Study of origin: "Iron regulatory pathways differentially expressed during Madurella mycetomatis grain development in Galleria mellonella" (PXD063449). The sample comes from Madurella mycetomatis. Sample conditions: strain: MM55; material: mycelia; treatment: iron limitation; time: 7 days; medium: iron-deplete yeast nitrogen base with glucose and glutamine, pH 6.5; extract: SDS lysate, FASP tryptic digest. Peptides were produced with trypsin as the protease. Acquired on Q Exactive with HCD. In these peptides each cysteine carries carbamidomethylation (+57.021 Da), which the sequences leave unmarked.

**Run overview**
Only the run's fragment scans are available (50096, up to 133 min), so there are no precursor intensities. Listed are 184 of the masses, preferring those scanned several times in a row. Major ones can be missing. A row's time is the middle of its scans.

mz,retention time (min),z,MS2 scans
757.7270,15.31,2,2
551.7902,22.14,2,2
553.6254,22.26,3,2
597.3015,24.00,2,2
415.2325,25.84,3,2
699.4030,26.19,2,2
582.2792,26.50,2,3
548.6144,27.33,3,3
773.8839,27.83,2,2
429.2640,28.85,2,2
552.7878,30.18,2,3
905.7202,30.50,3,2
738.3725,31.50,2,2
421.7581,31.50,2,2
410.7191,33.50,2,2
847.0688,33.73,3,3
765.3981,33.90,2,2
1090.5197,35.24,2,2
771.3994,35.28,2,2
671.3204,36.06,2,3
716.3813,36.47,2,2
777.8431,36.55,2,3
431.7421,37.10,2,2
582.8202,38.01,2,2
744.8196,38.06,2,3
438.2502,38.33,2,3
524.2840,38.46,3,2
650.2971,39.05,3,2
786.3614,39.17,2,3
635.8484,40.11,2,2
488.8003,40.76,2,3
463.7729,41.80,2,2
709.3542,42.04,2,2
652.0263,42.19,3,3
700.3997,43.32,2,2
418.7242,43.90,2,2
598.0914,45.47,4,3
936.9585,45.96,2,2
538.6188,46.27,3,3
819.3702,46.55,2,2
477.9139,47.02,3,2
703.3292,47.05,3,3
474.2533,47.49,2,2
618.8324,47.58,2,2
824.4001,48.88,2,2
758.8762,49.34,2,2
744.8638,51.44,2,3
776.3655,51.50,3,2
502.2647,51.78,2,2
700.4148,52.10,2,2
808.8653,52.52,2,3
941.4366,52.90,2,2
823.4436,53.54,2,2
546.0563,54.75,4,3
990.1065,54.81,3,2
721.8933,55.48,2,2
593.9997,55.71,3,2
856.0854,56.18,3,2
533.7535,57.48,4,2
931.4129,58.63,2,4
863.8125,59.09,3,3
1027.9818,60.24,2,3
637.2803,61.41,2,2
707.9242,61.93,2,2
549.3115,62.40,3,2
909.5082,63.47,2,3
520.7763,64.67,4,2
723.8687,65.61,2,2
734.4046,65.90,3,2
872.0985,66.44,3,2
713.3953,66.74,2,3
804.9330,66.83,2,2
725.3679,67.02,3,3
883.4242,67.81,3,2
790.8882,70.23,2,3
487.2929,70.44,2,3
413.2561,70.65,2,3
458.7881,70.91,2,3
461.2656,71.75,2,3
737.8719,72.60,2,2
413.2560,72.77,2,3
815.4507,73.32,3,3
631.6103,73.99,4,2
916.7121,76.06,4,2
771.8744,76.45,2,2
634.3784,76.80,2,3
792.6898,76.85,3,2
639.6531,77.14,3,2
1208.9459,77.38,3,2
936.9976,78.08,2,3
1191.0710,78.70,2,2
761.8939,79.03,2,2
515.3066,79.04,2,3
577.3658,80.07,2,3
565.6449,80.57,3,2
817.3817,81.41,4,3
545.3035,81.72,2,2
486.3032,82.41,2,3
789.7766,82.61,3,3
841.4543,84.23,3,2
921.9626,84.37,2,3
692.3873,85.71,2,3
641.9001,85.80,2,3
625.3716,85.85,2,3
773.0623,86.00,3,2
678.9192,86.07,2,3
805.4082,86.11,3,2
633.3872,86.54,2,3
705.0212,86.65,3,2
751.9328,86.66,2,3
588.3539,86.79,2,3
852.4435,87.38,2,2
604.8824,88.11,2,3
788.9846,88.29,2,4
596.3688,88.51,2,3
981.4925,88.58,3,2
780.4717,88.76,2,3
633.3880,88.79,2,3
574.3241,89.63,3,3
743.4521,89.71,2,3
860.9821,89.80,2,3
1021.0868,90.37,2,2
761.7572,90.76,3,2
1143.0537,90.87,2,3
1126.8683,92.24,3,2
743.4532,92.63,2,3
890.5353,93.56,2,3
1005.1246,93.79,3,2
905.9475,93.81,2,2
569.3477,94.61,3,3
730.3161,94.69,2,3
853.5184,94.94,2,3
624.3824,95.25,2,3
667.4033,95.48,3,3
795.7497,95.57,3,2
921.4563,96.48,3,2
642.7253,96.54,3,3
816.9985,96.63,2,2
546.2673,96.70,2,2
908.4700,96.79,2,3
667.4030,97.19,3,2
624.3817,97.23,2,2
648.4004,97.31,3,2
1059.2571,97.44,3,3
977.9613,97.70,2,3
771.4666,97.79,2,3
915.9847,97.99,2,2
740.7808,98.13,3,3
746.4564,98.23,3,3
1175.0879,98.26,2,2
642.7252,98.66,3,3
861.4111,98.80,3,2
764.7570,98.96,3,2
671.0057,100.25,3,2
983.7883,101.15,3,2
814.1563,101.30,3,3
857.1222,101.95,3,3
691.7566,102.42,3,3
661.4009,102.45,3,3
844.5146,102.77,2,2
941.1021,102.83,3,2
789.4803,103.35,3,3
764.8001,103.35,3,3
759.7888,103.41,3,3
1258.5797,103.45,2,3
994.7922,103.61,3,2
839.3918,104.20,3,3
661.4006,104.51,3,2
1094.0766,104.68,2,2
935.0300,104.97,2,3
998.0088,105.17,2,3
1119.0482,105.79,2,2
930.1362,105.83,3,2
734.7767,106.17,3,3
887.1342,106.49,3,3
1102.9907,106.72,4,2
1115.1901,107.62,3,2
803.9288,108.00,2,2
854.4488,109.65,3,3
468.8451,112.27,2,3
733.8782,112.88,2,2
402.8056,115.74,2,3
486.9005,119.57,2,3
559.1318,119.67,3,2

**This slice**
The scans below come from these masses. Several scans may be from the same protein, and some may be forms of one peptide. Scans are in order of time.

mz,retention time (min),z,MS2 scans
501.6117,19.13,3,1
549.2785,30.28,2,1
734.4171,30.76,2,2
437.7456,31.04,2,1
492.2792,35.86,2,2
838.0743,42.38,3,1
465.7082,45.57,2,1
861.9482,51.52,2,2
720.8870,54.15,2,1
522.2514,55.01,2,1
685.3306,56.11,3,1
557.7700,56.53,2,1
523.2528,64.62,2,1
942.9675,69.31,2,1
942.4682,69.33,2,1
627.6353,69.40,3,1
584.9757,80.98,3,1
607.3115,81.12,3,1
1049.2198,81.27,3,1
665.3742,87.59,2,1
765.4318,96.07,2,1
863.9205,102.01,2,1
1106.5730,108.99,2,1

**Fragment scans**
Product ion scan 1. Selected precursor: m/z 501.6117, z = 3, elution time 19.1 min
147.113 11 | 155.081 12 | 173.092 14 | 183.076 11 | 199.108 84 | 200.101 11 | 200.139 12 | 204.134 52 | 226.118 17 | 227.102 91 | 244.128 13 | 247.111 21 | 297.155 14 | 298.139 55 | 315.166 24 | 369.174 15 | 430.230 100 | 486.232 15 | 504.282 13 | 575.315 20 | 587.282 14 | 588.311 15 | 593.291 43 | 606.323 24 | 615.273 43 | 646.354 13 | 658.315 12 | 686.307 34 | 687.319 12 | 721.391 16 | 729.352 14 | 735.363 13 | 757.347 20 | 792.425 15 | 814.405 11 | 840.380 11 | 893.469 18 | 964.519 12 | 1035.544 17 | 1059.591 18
Annotated peaks:
  147.113 y1 +K
  204.134 y2 +G
  430.230 y4 +PE
  593.291 y5 +Y
  297.155 y5^2
  721.391 y6 +K
  792.425 y7 +A
  893.469 y8 +T
  964.519 y9 +A
  1035.544 y10 +A
  315.166 y3-H2O
  226.118 internal AAT-H2O
  244.128 internal AAT
  298.139 internal PEA
  369.174 internal PEAA
Hits:
  IKPEAATAKYPEGK [firm]
From: 6-phosphogluconate dehydrogenase, decarboxylating (MMYC01_202866, A0A175W9A6)

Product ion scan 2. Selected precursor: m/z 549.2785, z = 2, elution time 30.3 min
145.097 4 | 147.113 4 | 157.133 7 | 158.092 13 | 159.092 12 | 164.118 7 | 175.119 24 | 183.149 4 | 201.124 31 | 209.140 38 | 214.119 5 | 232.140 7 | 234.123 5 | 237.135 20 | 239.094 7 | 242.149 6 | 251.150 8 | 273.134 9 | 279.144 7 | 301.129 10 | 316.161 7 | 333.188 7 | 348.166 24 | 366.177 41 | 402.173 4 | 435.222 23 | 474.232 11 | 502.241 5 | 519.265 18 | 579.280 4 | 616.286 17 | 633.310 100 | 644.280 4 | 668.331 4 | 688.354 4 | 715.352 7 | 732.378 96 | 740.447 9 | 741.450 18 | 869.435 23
Annotated peaks:
  175.119 y1 +R
  232.140 y2 +G
  333.188 y3 +T
  519.265 y4 +W
  633.310 y5 +N
  732.378 y6 +V
  869.435 y7 +H
  435.222 y7^2
  366.177 b3 +DIH
  158.092 y1-NH3
  316.161 y3-NH3
  502.241 y4-NH3
  616.286 y5-NH3
  715.352 y6-NH3
  348.166 b3-H2O
  201.124 a2
  209.140 internal HV-CO
  214.119 internal VN
  237.135 internal HV
  251.150 internal IH
  273.134 internal NW-CO
  301.129 internal NW
  402.173 internal NWT
  159.092 imm W
Hits:
  DIHVNWTGR [firm]
From: 6-phosphogluconate dehydrogenase, decarboxylating (MMYC01_202866, A0A175W9A6)

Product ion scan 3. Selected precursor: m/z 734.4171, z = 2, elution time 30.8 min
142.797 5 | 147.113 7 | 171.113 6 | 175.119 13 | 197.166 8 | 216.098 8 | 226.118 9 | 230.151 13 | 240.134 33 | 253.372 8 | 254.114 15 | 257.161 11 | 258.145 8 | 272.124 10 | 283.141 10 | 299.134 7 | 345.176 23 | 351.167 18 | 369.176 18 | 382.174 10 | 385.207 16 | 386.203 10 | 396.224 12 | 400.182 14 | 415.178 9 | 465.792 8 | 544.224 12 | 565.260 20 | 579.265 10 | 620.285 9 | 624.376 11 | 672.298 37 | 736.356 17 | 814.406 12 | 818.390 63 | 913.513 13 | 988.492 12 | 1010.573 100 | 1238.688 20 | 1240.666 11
Annotated peaks:
  175.119 y1 +R
  913.513 y8
  1010.573 y9 +P
  1238.688 y11 +DL
  230.151 b2 +TK
  345.176 b3 +D
  283.141 internal PAN
  396.224 internal LPAN
Hits:
  TKDLPANLLQAQR [good]
From: 6-phosphogluconate dehydrogenase, decarboxylating (MMYC01_202866, A0A175W9A6)

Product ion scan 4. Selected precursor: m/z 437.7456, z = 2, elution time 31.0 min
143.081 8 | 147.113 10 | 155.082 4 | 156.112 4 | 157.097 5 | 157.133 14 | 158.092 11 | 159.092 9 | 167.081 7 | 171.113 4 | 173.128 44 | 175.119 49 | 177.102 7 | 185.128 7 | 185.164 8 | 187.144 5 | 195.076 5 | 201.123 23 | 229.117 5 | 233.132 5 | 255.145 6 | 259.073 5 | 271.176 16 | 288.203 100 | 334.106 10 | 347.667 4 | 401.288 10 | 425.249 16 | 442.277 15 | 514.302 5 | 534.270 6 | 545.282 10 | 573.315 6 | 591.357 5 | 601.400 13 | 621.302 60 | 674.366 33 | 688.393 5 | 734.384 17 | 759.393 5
Annotated peaks:
  175.119 y1 +R
  288.203 y2 +L
  442.277 y4 +PG
  573.315 y5 +M
  674.366 y6 +T
  201.123 b2 +TV
  158.092 y1-NH3
  271.176 y2-NH3
  425.249 y4-NH3
  173.128 a2
  155.082 internal PG
  171.113 internal GL
Hits:
  TVTMPGLR [good]
From: Uncharacterized protein (MMYC01_206300, A0A175VZC0)

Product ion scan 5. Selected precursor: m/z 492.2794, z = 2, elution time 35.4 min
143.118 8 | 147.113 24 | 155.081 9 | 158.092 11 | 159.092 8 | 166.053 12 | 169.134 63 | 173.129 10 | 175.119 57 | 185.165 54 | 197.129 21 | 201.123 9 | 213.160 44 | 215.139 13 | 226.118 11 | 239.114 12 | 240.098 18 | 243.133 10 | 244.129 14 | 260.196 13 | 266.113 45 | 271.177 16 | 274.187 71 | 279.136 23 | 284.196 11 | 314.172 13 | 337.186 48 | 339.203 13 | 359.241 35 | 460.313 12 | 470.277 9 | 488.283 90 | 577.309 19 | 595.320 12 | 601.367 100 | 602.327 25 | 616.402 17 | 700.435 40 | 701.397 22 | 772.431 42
Annotated peaks:
  175.119 y1 +R
  359.241 y3 +AL
  488.283 y4 +E
  601.367 y5 +I
  700.435 y6 +V
  158.092 y1-NH3
  271.177 y2-NH3
  470.277 y4-H2O
  266.113 b3-H2O
  314.172 internal IEA
Hits:
  EGPVIEALR [firm]
From: Uncharacterized protein (MMYC01_206300, A0A175VZC0)
Probable second peptide in the scan: VLAVGGVDVR, charge 2, m/z 492.80; its peaks: b2 213.160, y2 274.187, b3 284.196, y6 602.327, y7 701.397, y8 772.431

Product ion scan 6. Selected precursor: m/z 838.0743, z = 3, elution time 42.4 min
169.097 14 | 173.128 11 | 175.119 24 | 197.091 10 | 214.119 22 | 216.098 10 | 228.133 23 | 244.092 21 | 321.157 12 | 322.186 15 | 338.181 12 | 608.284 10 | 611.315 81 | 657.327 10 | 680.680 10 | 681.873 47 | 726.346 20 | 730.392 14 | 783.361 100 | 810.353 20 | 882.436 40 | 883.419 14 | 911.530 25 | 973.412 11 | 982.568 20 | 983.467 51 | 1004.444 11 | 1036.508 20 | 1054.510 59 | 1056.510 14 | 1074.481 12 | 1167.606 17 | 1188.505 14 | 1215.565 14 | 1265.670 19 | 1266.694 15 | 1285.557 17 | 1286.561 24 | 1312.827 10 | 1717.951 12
Annotated peaks:
  175.119 y1 +R
  338.181 y2 +Y
  611.315 y5 +TAT
  726.346 y6 +D
  783.361 y7 +G
  882.436 y8 +V
  983.467 y9 +T
  1054.510 y10 +A
  1167.606 y11 +L
  214.119 b2 +VN
  1215.565 b11
  608.284 b11^2
  1036.508 b20^2
  321.157 y2-NH3
  197.091 b2-NH3
  216.098 internal TN
  244.092 internal NE
Hits:
  VNETNEKGDLDQLATVGDTATYR via the M+2 peak [firm]
From: Nucleoporin NUP133 (MMYC01_207880, A0A175VX92)

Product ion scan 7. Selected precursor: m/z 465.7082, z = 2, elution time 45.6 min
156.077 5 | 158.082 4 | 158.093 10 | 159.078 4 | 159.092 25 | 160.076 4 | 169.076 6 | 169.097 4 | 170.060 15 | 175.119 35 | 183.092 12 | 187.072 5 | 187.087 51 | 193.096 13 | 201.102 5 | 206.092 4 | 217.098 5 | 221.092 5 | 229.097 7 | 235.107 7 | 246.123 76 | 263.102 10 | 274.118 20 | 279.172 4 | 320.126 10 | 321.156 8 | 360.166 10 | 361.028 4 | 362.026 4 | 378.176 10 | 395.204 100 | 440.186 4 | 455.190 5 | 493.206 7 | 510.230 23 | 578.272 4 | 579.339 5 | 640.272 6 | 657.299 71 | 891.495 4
Annotated peaks:
  175.119 y1 +R
  395.204 y3 +GY
  510.230 y4 +D
  657.299 y5 +F
  274.118 b2 +SW
  158.093 y1-NH3
  321.156 y2-NH3
  378.176 y3-NH3
  493.206 y4-NH3
  640.272 y5-NH3
  246.123 a2
  193.096 internal GY-CO
  221.092 internal GY
  235.107 internal FD-CO
  263.102 internal FD
  320.126 internal FDG
  159.092 imm W
Hits:
  SWFDGYR [firm]
From: 6-phosphogluconate dehydrogenase, decarboxylating (MMYC01_202866, A0A175W9A6)

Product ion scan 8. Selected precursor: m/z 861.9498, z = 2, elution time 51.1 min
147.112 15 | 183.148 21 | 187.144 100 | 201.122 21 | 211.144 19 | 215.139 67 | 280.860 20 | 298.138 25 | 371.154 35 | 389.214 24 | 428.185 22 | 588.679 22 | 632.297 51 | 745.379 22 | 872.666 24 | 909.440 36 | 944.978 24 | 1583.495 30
Annotated peaks:
  147.112 y1 +K
  389.214 y3 +NQ
  632.297 y5 +NE
  745.379 y6 +I
  215.139 b2 +TL
  187.144 a2
  201.122 internal IS
Hits:
  TLISETAVYINENQK [good]
From: Nucleoporin NUP133 (MMYC01_207880, A0A175VX92)

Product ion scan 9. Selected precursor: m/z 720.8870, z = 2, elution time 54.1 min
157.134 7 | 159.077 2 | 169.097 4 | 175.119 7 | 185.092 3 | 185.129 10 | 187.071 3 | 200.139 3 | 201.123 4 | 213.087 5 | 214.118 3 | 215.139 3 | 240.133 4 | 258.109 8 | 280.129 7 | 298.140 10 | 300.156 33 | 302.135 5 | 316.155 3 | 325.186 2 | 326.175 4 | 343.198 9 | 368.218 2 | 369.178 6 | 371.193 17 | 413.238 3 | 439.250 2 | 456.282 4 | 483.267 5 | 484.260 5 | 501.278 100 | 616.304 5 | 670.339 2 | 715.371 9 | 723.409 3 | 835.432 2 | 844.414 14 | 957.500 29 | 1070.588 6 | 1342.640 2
Annotated peaks:
  175.119 y1 +R
  501.278 y5
  616.304 y6 +D
  715.371 y7 +V
  844.414 y8 +E
  957.500 y9 +L
  1070.588 y10 +I
  185.129 b2 +LA
  300.156 b3 +D
  371.193 b4 +A
  483.267 y5-H2O
  157.134 a2
  343.198 a4
  159.077 internal AS
  169.097 internal PA
  185.092 internal DP-CO
  187.071 internal AD
  213.087 internal DP
  240.133 internal PAA
  258.109 internal ADA
  413.238 internal DAIL
Hits:
  LADAILEVDPAASR [firm]
From: Nucleoporin NUP133 (MMYC01_207880, A0A175VX92)

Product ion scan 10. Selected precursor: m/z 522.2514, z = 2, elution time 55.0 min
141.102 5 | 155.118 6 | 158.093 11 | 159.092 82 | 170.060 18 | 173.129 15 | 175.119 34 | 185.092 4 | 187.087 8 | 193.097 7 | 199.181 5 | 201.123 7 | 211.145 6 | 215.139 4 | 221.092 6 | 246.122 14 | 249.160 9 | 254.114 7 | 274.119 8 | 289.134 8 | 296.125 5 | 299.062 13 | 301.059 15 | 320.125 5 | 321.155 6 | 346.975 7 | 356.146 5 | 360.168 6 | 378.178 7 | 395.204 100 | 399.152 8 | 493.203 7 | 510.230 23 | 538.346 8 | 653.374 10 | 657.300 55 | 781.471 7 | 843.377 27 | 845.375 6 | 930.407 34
Compared with scan 7, the neutral mass is about 113.09 Da heavier. The peaks in common include scan 7's y1, y3, y4 and y5.
Annotated peaks:
  175.119 y1 +R
  395.204 y3 +GY
  510.230 y4 +D
  657.300 y5 +F
  843.377 y6 +W
  930.407 y7 +S
  201.123 b2 +LS
  158.093 y1-NH3
  321.155 y2-NH3
  378.178 y3-NH3
  493.203 y4-NH3
  173.129 a2
  193.097 internal GY-CO
  221.092 internal GY
  246.122 internal SW-CO
  274.119 internal SW
  320.125 internal FDG
  159.092 imm W
Hits:
  LSWFDGYR [firm]
From: 6-phosphogluconate dehydrogenase, decarboxylating (MMYC01_202866, A0A175W9A6)

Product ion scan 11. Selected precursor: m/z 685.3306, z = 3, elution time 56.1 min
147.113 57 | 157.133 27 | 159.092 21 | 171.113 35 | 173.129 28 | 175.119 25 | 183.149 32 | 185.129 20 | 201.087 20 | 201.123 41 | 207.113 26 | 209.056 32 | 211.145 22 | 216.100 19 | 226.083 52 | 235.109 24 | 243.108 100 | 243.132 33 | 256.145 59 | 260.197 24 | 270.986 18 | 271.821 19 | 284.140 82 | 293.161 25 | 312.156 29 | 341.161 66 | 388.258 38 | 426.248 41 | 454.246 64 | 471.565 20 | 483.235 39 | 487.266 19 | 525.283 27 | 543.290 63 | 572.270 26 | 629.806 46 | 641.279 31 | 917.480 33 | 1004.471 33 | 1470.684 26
Annotated peaks: no assignments
Hits: unknown

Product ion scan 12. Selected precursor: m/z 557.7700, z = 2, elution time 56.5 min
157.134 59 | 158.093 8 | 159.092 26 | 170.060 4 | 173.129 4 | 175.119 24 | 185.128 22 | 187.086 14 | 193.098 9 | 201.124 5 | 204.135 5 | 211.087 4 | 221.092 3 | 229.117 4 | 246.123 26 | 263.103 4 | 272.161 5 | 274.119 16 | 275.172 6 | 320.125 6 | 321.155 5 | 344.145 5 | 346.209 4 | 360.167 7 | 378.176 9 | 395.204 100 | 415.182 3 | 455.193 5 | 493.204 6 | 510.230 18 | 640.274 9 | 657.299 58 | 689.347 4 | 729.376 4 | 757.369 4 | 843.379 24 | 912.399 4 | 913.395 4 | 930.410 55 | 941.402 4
Compared with scan 10, the neutral mass is about 71.04 Da heavier. Shared peaks include that scan's y1, y3, y4, y5, y6 and y7. Moved by the same mass: scan 10's b2 to 272.161 (b3 here).
Annotated peaks:
  175.119 y1 +R
  395.204 y3 +GY
  510.230 y4 +D
  657.299 y5 +F
  843.379 y6 +W
  930.410 y7 +S
  185.128 b2 +AL
  272.161 b3 +S
  158.093 y1-NH3
  321.155 y2-NH3
  378.176 y3-NH3
  493.204 y4-NH3
  640.274 y5-NH3
  912.399 y7-H2O
  157.134 a2
  173.129 internal LS-CO
  193.098 internal GY-CO
  201.124 internal LS
  221.092 internal GY
  246.123 internal SW-CO
  263.103 internal FD
  274.119 internal SW
  320.125 internal FDG
  159.092 imm W
  913.395 y7-H2O M+1
Hits:
  ALSWFDGYR [firm]
From: 6-phosphogluconate dehydrogenase, decarboxylating (MMYC01_202866, A0A175W9A6)

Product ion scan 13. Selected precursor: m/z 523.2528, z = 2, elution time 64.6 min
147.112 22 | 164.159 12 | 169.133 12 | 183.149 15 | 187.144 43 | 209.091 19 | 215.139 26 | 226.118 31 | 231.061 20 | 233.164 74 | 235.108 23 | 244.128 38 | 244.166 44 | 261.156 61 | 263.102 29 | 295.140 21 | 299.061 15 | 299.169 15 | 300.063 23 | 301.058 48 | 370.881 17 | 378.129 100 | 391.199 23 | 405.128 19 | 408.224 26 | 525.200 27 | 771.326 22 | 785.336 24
Annotated peaks:
  147.112 y1 +K
  408.224 y3 +FN
  261.156 b2 +LF
  785.336 b6
  244.128 y2-NH3
  391.199 y3-NH3
  233.164 a2
  378.129 internal FDD
  525.200 internal FDDF
Hits:
  LFDDFFNK [good]
From: 6-phosphogluconate dehydrogenase, decarboxylating (MMYC01_202866, A0A175W9A6)

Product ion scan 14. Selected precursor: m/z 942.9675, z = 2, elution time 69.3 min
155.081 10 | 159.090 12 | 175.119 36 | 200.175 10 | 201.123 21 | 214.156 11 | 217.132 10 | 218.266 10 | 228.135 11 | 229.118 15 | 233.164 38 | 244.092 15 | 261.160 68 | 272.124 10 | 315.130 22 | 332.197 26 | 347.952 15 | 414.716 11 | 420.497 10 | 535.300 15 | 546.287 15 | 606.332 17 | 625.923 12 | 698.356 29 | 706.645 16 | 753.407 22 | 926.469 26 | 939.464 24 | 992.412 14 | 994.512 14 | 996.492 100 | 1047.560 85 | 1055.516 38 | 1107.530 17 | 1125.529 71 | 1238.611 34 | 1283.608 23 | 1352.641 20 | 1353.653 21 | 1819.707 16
Annotated peaks:
  175.119 y1 +R
  535.300 y5
  606.332 y6 +A
  753.407 y7 +F
  939.464 y9 +GE
  996.492 y10 +G
  1125.529 y11 +E
  1238.611 y12 +L
  1352.641 y13 +N
  261.160 b2 +LF
  332.197 b3 +A
  1107.530 y11-H2O
  233.164 a2
  228.135 internal NL
  244.092 internal EN
  272.124 internal AAE
  315.130 internal AEN
  1353.653 y13 M+1
Hits:
  LFAAENLEGGEFAGGFVR via the M+1 peak [firm]
From: Nucleoporin NUP133 (MMYC01_207880, A0A175VX92)

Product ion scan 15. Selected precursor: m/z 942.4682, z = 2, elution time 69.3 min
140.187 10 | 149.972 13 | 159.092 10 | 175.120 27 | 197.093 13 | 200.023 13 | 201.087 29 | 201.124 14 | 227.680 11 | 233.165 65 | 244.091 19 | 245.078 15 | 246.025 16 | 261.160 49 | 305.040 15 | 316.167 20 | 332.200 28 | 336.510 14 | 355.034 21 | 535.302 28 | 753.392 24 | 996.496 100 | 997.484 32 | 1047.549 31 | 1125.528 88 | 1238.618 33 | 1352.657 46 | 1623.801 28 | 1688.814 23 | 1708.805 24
Annotated peaks:
  175.120 y1 +R
  535.302 y5
  753.392 y7 +FA
  996.496 y10 +GGE
  1125.528 y11 +E
  1238.618 y12 +L
  1352.657 y13 +N
  1623.801 y16 +AAE
  261.160 b2 +LF
  332.200 b3 +A
  233.165 a2
  201.087 internal AE
Hits:
  LFAAENLEGGEFAGGFVR [firm]
From: Nucleoporin NUP133 (MMYC01_207880, A0A175VX92)

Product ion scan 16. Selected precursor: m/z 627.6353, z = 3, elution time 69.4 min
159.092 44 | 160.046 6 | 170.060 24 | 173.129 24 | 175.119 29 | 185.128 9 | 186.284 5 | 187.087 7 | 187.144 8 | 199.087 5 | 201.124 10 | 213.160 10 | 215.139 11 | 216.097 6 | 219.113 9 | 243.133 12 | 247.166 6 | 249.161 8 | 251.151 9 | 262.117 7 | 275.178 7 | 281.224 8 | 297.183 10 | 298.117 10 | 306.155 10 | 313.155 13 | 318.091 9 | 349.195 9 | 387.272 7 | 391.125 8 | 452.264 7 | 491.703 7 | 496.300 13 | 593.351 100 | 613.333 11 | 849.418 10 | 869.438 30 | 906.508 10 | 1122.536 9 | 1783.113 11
Annotated peaks:
  175.119 y1 +R
  496.300 y4 +AHL
  593.351 y5 +P
  297.183 y5^2
  298.117 b2-NH3
  306.155 internal PAH
  318.091 internal DDS
  159.092 imm W
Hits:
  WQDDSLLEWDPAHLR [tentative]
From: RNA-binding protein 42 (MMYC01_202865, A0A175W9Y4), if the peptide is right

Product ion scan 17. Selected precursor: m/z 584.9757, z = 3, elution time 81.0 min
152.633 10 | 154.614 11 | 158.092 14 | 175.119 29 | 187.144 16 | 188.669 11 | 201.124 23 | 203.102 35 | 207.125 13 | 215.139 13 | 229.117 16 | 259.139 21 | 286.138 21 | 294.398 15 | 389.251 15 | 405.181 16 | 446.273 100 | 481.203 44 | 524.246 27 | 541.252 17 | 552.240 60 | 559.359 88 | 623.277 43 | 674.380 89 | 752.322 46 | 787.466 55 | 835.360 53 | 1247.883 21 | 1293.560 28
Annotated peaks:
  175.119 y1 +R
  389.251 y3 +LT
  446.273 y4 +G
  559.359 y5 +L
  674.380 y6 +D
  787.466 y7 +L
  229.117 b2 +DI
  481.203 b4 +DH
  552.240 b5 +A
  623.277 b6 +A
  752.322 b7 +E
  158.092 y1-NH3
  259.139 y2-NH3
  835.360 b8-H2O
  201.124 a2
  524.246 a5
  187.144 internal TL-CO
  215.139 internal TL
  286.138 internal DLG
Hits:
  DIDHAAETLLDLGLTR [firm]
From: Nucleoporin NUP133 (MMYC01_207880, A0A175VX92)

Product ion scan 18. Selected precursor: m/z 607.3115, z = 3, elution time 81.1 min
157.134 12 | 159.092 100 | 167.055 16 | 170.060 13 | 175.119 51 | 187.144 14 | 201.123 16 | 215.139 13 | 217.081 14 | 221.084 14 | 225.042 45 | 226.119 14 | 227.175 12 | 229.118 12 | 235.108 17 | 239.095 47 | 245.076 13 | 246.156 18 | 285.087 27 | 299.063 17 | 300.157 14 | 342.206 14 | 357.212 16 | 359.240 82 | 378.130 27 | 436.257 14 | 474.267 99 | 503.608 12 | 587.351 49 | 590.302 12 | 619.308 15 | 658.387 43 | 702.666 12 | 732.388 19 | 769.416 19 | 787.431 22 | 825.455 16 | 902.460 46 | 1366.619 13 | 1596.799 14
Annotated peaks:
  175.119 y1 +R
  246.156 y2 +A
  359.240 y3 +L
  474.267 y4 +D
  587.351 y5 +I
  658.387 y6 +A
  787.431 y7 +E
  902.460 y8 +D
  357.212 b3 +LKD
  619.308 b5 +FD
  732.388 b6 +L
  769.416 y7-H2O
  201.123 internal DL-CO
  217.081 internal DE-CO
  229.118 internal DL
  245.076 internal DE
  300.157 internal AID
  378.130 internal DFD
  159.092 imm W
Hits:
  LKDFDLWDEAIDLAR [firm]
From: Nucleoporin NUP133 (MMYC01_207880, A0A175VX92)

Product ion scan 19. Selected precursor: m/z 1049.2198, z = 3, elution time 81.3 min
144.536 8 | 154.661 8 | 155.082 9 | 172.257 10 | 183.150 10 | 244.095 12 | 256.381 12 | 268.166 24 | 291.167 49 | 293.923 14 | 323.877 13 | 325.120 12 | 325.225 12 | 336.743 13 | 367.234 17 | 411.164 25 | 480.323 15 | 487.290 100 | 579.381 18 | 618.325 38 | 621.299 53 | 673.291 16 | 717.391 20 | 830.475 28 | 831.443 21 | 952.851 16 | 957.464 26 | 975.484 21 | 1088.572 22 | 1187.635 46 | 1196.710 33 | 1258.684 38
Annotated peaks:
  291.167 y3 +SGK
  487.290 y5 +PV
  618.325 y6 +M
  717.391 y7 +V
  830.475 y8 +I
  1196.710 y12
  411.164 b4
  621.299 b6 +PL
  831.443 b8 +PL
  975.484 b10 +GS
  1088.572 b11 +L
  1187.635 b12 +V
  1258.684 b13 +A
  957.464 b10-H2O
  155.082 internal PG
  268.166 internal PLG
  367.234 internal PGLV
Hits:
  HASDPLPLGSLVAPSSSSDEPGLVIVMPVSGK via the M+2 peak [good]
From: Nucleoporin NUP133 (MMYC01_207880, A0A175VX92)

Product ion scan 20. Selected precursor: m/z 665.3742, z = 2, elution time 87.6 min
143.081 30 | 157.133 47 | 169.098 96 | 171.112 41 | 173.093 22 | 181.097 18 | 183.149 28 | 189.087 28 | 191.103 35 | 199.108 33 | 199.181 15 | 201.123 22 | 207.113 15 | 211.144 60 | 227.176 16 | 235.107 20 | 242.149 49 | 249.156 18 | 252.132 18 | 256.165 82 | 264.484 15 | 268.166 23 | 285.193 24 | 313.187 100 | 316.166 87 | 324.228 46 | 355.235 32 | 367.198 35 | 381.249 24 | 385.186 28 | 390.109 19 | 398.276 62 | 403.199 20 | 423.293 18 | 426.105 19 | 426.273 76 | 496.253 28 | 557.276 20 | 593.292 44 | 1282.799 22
Annotated peaks:
  191.103 y2 +TA
  593.292 y6
  143.081 b2 +AA
  256.165 b3 +L
  426.273 b5 +LG
  173.093 y2-H2O
  398.276 a5
  268.166 internal GIP
  316.166 internal PAF
  355.235 internal ALLG
  367.198 internal PTPA
  381.249 internal LGIP
  403.199 internal PAFS
Hits:
  AALLGIPTPAFSTA [fair]
From: 6-phosphogluconate dehydrogenase, decarboxylating (MMYC01_202866, A0A175W9A6), if the peptide is right

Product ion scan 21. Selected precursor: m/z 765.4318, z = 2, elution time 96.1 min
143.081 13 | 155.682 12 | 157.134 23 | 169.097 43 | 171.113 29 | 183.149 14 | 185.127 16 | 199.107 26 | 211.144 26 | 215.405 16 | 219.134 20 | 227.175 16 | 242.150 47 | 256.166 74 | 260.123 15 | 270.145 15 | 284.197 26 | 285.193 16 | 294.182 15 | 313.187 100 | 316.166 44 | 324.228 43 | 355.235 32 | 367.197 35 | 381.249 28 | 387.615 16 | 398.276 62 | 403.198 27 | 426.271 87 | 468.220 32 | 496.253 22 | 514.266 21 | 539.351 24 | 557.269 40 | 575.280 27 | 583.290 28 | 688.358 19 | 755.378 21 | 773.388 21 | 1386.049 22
Annotated peaks:
  219.134 y2 +LS
  143.081 b2 +AA
  256.166 b3 +L
  426.271 b5 +LG
  539.351 b6 +I
  398.276 a5
Hits:
  AALLGIPTPAFSTALS [fair]
From: 6-phosphogluconate dehydrogenase, decarboxylating (MMYC01_202866, A0A175W9A6), if the peptide is right

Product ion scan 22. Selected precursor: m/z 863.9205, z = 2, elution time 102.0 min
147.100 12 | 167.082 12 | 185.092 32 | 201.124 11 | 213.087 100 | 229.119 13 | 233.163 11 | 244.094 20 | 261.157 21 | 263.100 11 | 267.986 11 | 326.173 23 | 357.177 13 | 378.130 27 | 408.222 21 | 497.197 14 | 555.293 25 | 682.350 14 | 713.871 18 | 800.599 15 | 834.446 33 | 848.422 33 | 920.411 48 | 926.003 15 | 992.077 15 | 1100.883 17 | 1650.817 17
Annotated peaks:
  261.157 y2 +NK
  408.222 y3 +F
  555.293 y4 +F
  213.087 b2 +PD
  326.173 b3 +L
  682.350 b6 +ENL
  185.092 a2
  357.177 internal LEN
  378.130 internal FDD
Hits:
  PDLENLLFDDFFNK [good]
From: 6-phosphogluconate dehydrogenase, decarboxylating (MMYC01_202866, A0A175W9A6)

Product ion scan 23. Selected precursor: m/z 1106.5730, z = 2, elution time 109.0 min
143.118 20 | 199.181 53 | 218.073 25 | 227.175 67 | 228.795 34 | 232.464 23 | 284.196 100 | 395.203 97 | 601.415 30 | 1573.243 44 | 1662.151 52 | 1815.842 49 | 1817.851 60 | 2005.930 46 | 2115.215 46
Annotated peaks:
  395.203 y3 +GYR
  1815.842 y16
  227.175 b2 +LL
  284.196 b3 +G
  199.181 a2
Hits:
  LLGIPTPAFSTALSWFDGYR [tentative]
From: 6-phosphogluconate dehydrogenase, decarboxylating (MMYC01_202866, A0A175W9A6), if the peptide is right

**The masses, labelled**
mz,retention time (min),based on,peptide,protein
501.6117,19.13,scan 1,IKPEAATAKYPEGK,"6-phosphogluconate dehydrogenase, decarboxylating (A0A175W9A6)"
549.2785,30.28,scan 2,DIHVNWTGR,"6-phosphogluconate dehydrogenase, decarboxylating (A0A175W9A6)"
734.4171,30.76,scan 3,TKDLPANLLQAQR,"6-phosphogluconate dehydrogenase, decarboxylating (A0A175W9A6)"
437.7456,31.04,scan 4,TVTMPGLR,Uncharacterized protein (A0A175VZC0)
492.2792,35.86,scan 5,EGPVIEALR,Uncharacterized protein (A0A175VZC0)
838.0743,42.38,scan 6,VNETNEKGDLDQLATVGDTATYR via the M+2 peak,Nucleoporin NUP133 (A0A175VX92)
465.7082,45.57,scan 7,SWFDGYR,"6-phosphogluconate dehydrogenase, decarboxylating (A0A175W9A6)"
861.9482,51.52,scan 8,TLISETAVYINENQK,Nucleoporin NUP133 (A0A175VX92)
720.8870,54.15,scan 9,LADAILEVDPAASR,Nucleoporin NUP133 (A0A175VX92)
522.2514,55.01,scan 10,LSWFDGYR,"6-phosphogluconate dehydrogenase, decarboxylating (A0A175W9A6)"
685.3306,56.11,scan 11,unknown,-
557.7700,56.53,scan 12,ALSWFDGYR,"6-phosphogluconate dehydrogenase, decarboxylating (A0A175W9A6)"
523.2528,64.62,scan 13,LFDDFFNK,"6-phosphogluconate dehydrogenase, decarboxylating (A0A175W9A6)"
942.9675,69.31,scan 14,LFAAENLEGGEFAGGFVR via the M+1 peak,Nucleoporin NUP133 (A0A175VX92)
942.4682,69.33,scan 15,LFAAENLEGGEFAGGFVR,Nucleoporin NUP133 (A0A175VX92)
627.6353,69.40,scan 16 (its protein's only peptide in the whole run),WQDDSLLEWDPAHLR (uncertain),"RNA-binding protein 42 (A0A175W9Y4), if the peptide is right (rests on one peptide)"
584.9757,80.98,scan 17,DIDHAAETLLDLGLTR,Nucleoporin NUP133 (A0A175VX92)
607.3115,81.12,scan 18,LKDFDLWDEAIDLAR,Nucleoporin NUP133 (A0A175VX92)
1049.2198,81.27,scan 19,HASDPLPLGSLVAPSSSSDEPGLVIVMPVSGK via the M+2 peak,Nucleoporin NUP133 (A0A175VX92)
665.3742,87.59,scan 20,AALLGIPTPAFSTA (uncertain),"6-phosphogluconate dehydrogenase, decarboxylating (A0A175W9A6), if the peptide is right"
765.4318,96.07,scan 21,AALLGIPTPAFSTALS (uncertain),"6-phosphogluconate dehydrogenase, decarboxylating (A0A175W9A6), if the peptide is right"
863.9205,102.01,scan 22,PDLENLLFDDFFNK,"6-phosphogluconate dehydrogenase, decarboxylating (A0A175W9A6)"
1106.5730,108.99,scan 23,LLGIPTPAFSTALSWFDGYR (uncertain),"6-phosphogluconate dehydrogenase, decarboxylating (A0A175W9A6), if the peptide is right"

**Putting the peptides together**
- Scans 1, 2, 3, 7, 10, 12, 13 and 22: 8 peptides of 6-phosphogluconate dehydrogenase, decarboxylating (MMYC01_202866, A0A175W9A6). These scans cover residues 413-426, 455-476 and 486-508 of its 519 residues. Scans 20, 21 and 23 may belong here too.
- Scans 4 and 5: 2 peptides of Uncharacterized protein (MMYC01_206300, A0A175VZC0). These scans cover residues 184-191 and 270-278 of its 347 residues.
- Scans 6, 8, 9, 14, 15, 17, 18 and 19: 7 peptides of Nucleoporin NUP133 (MMYC01_207880, A0A175VX92). These scans cover residues 201-232, 383-396, 731-745, 934-948, 1058-1073, 1251-1273 and 1386-1403 of its 1414 residues.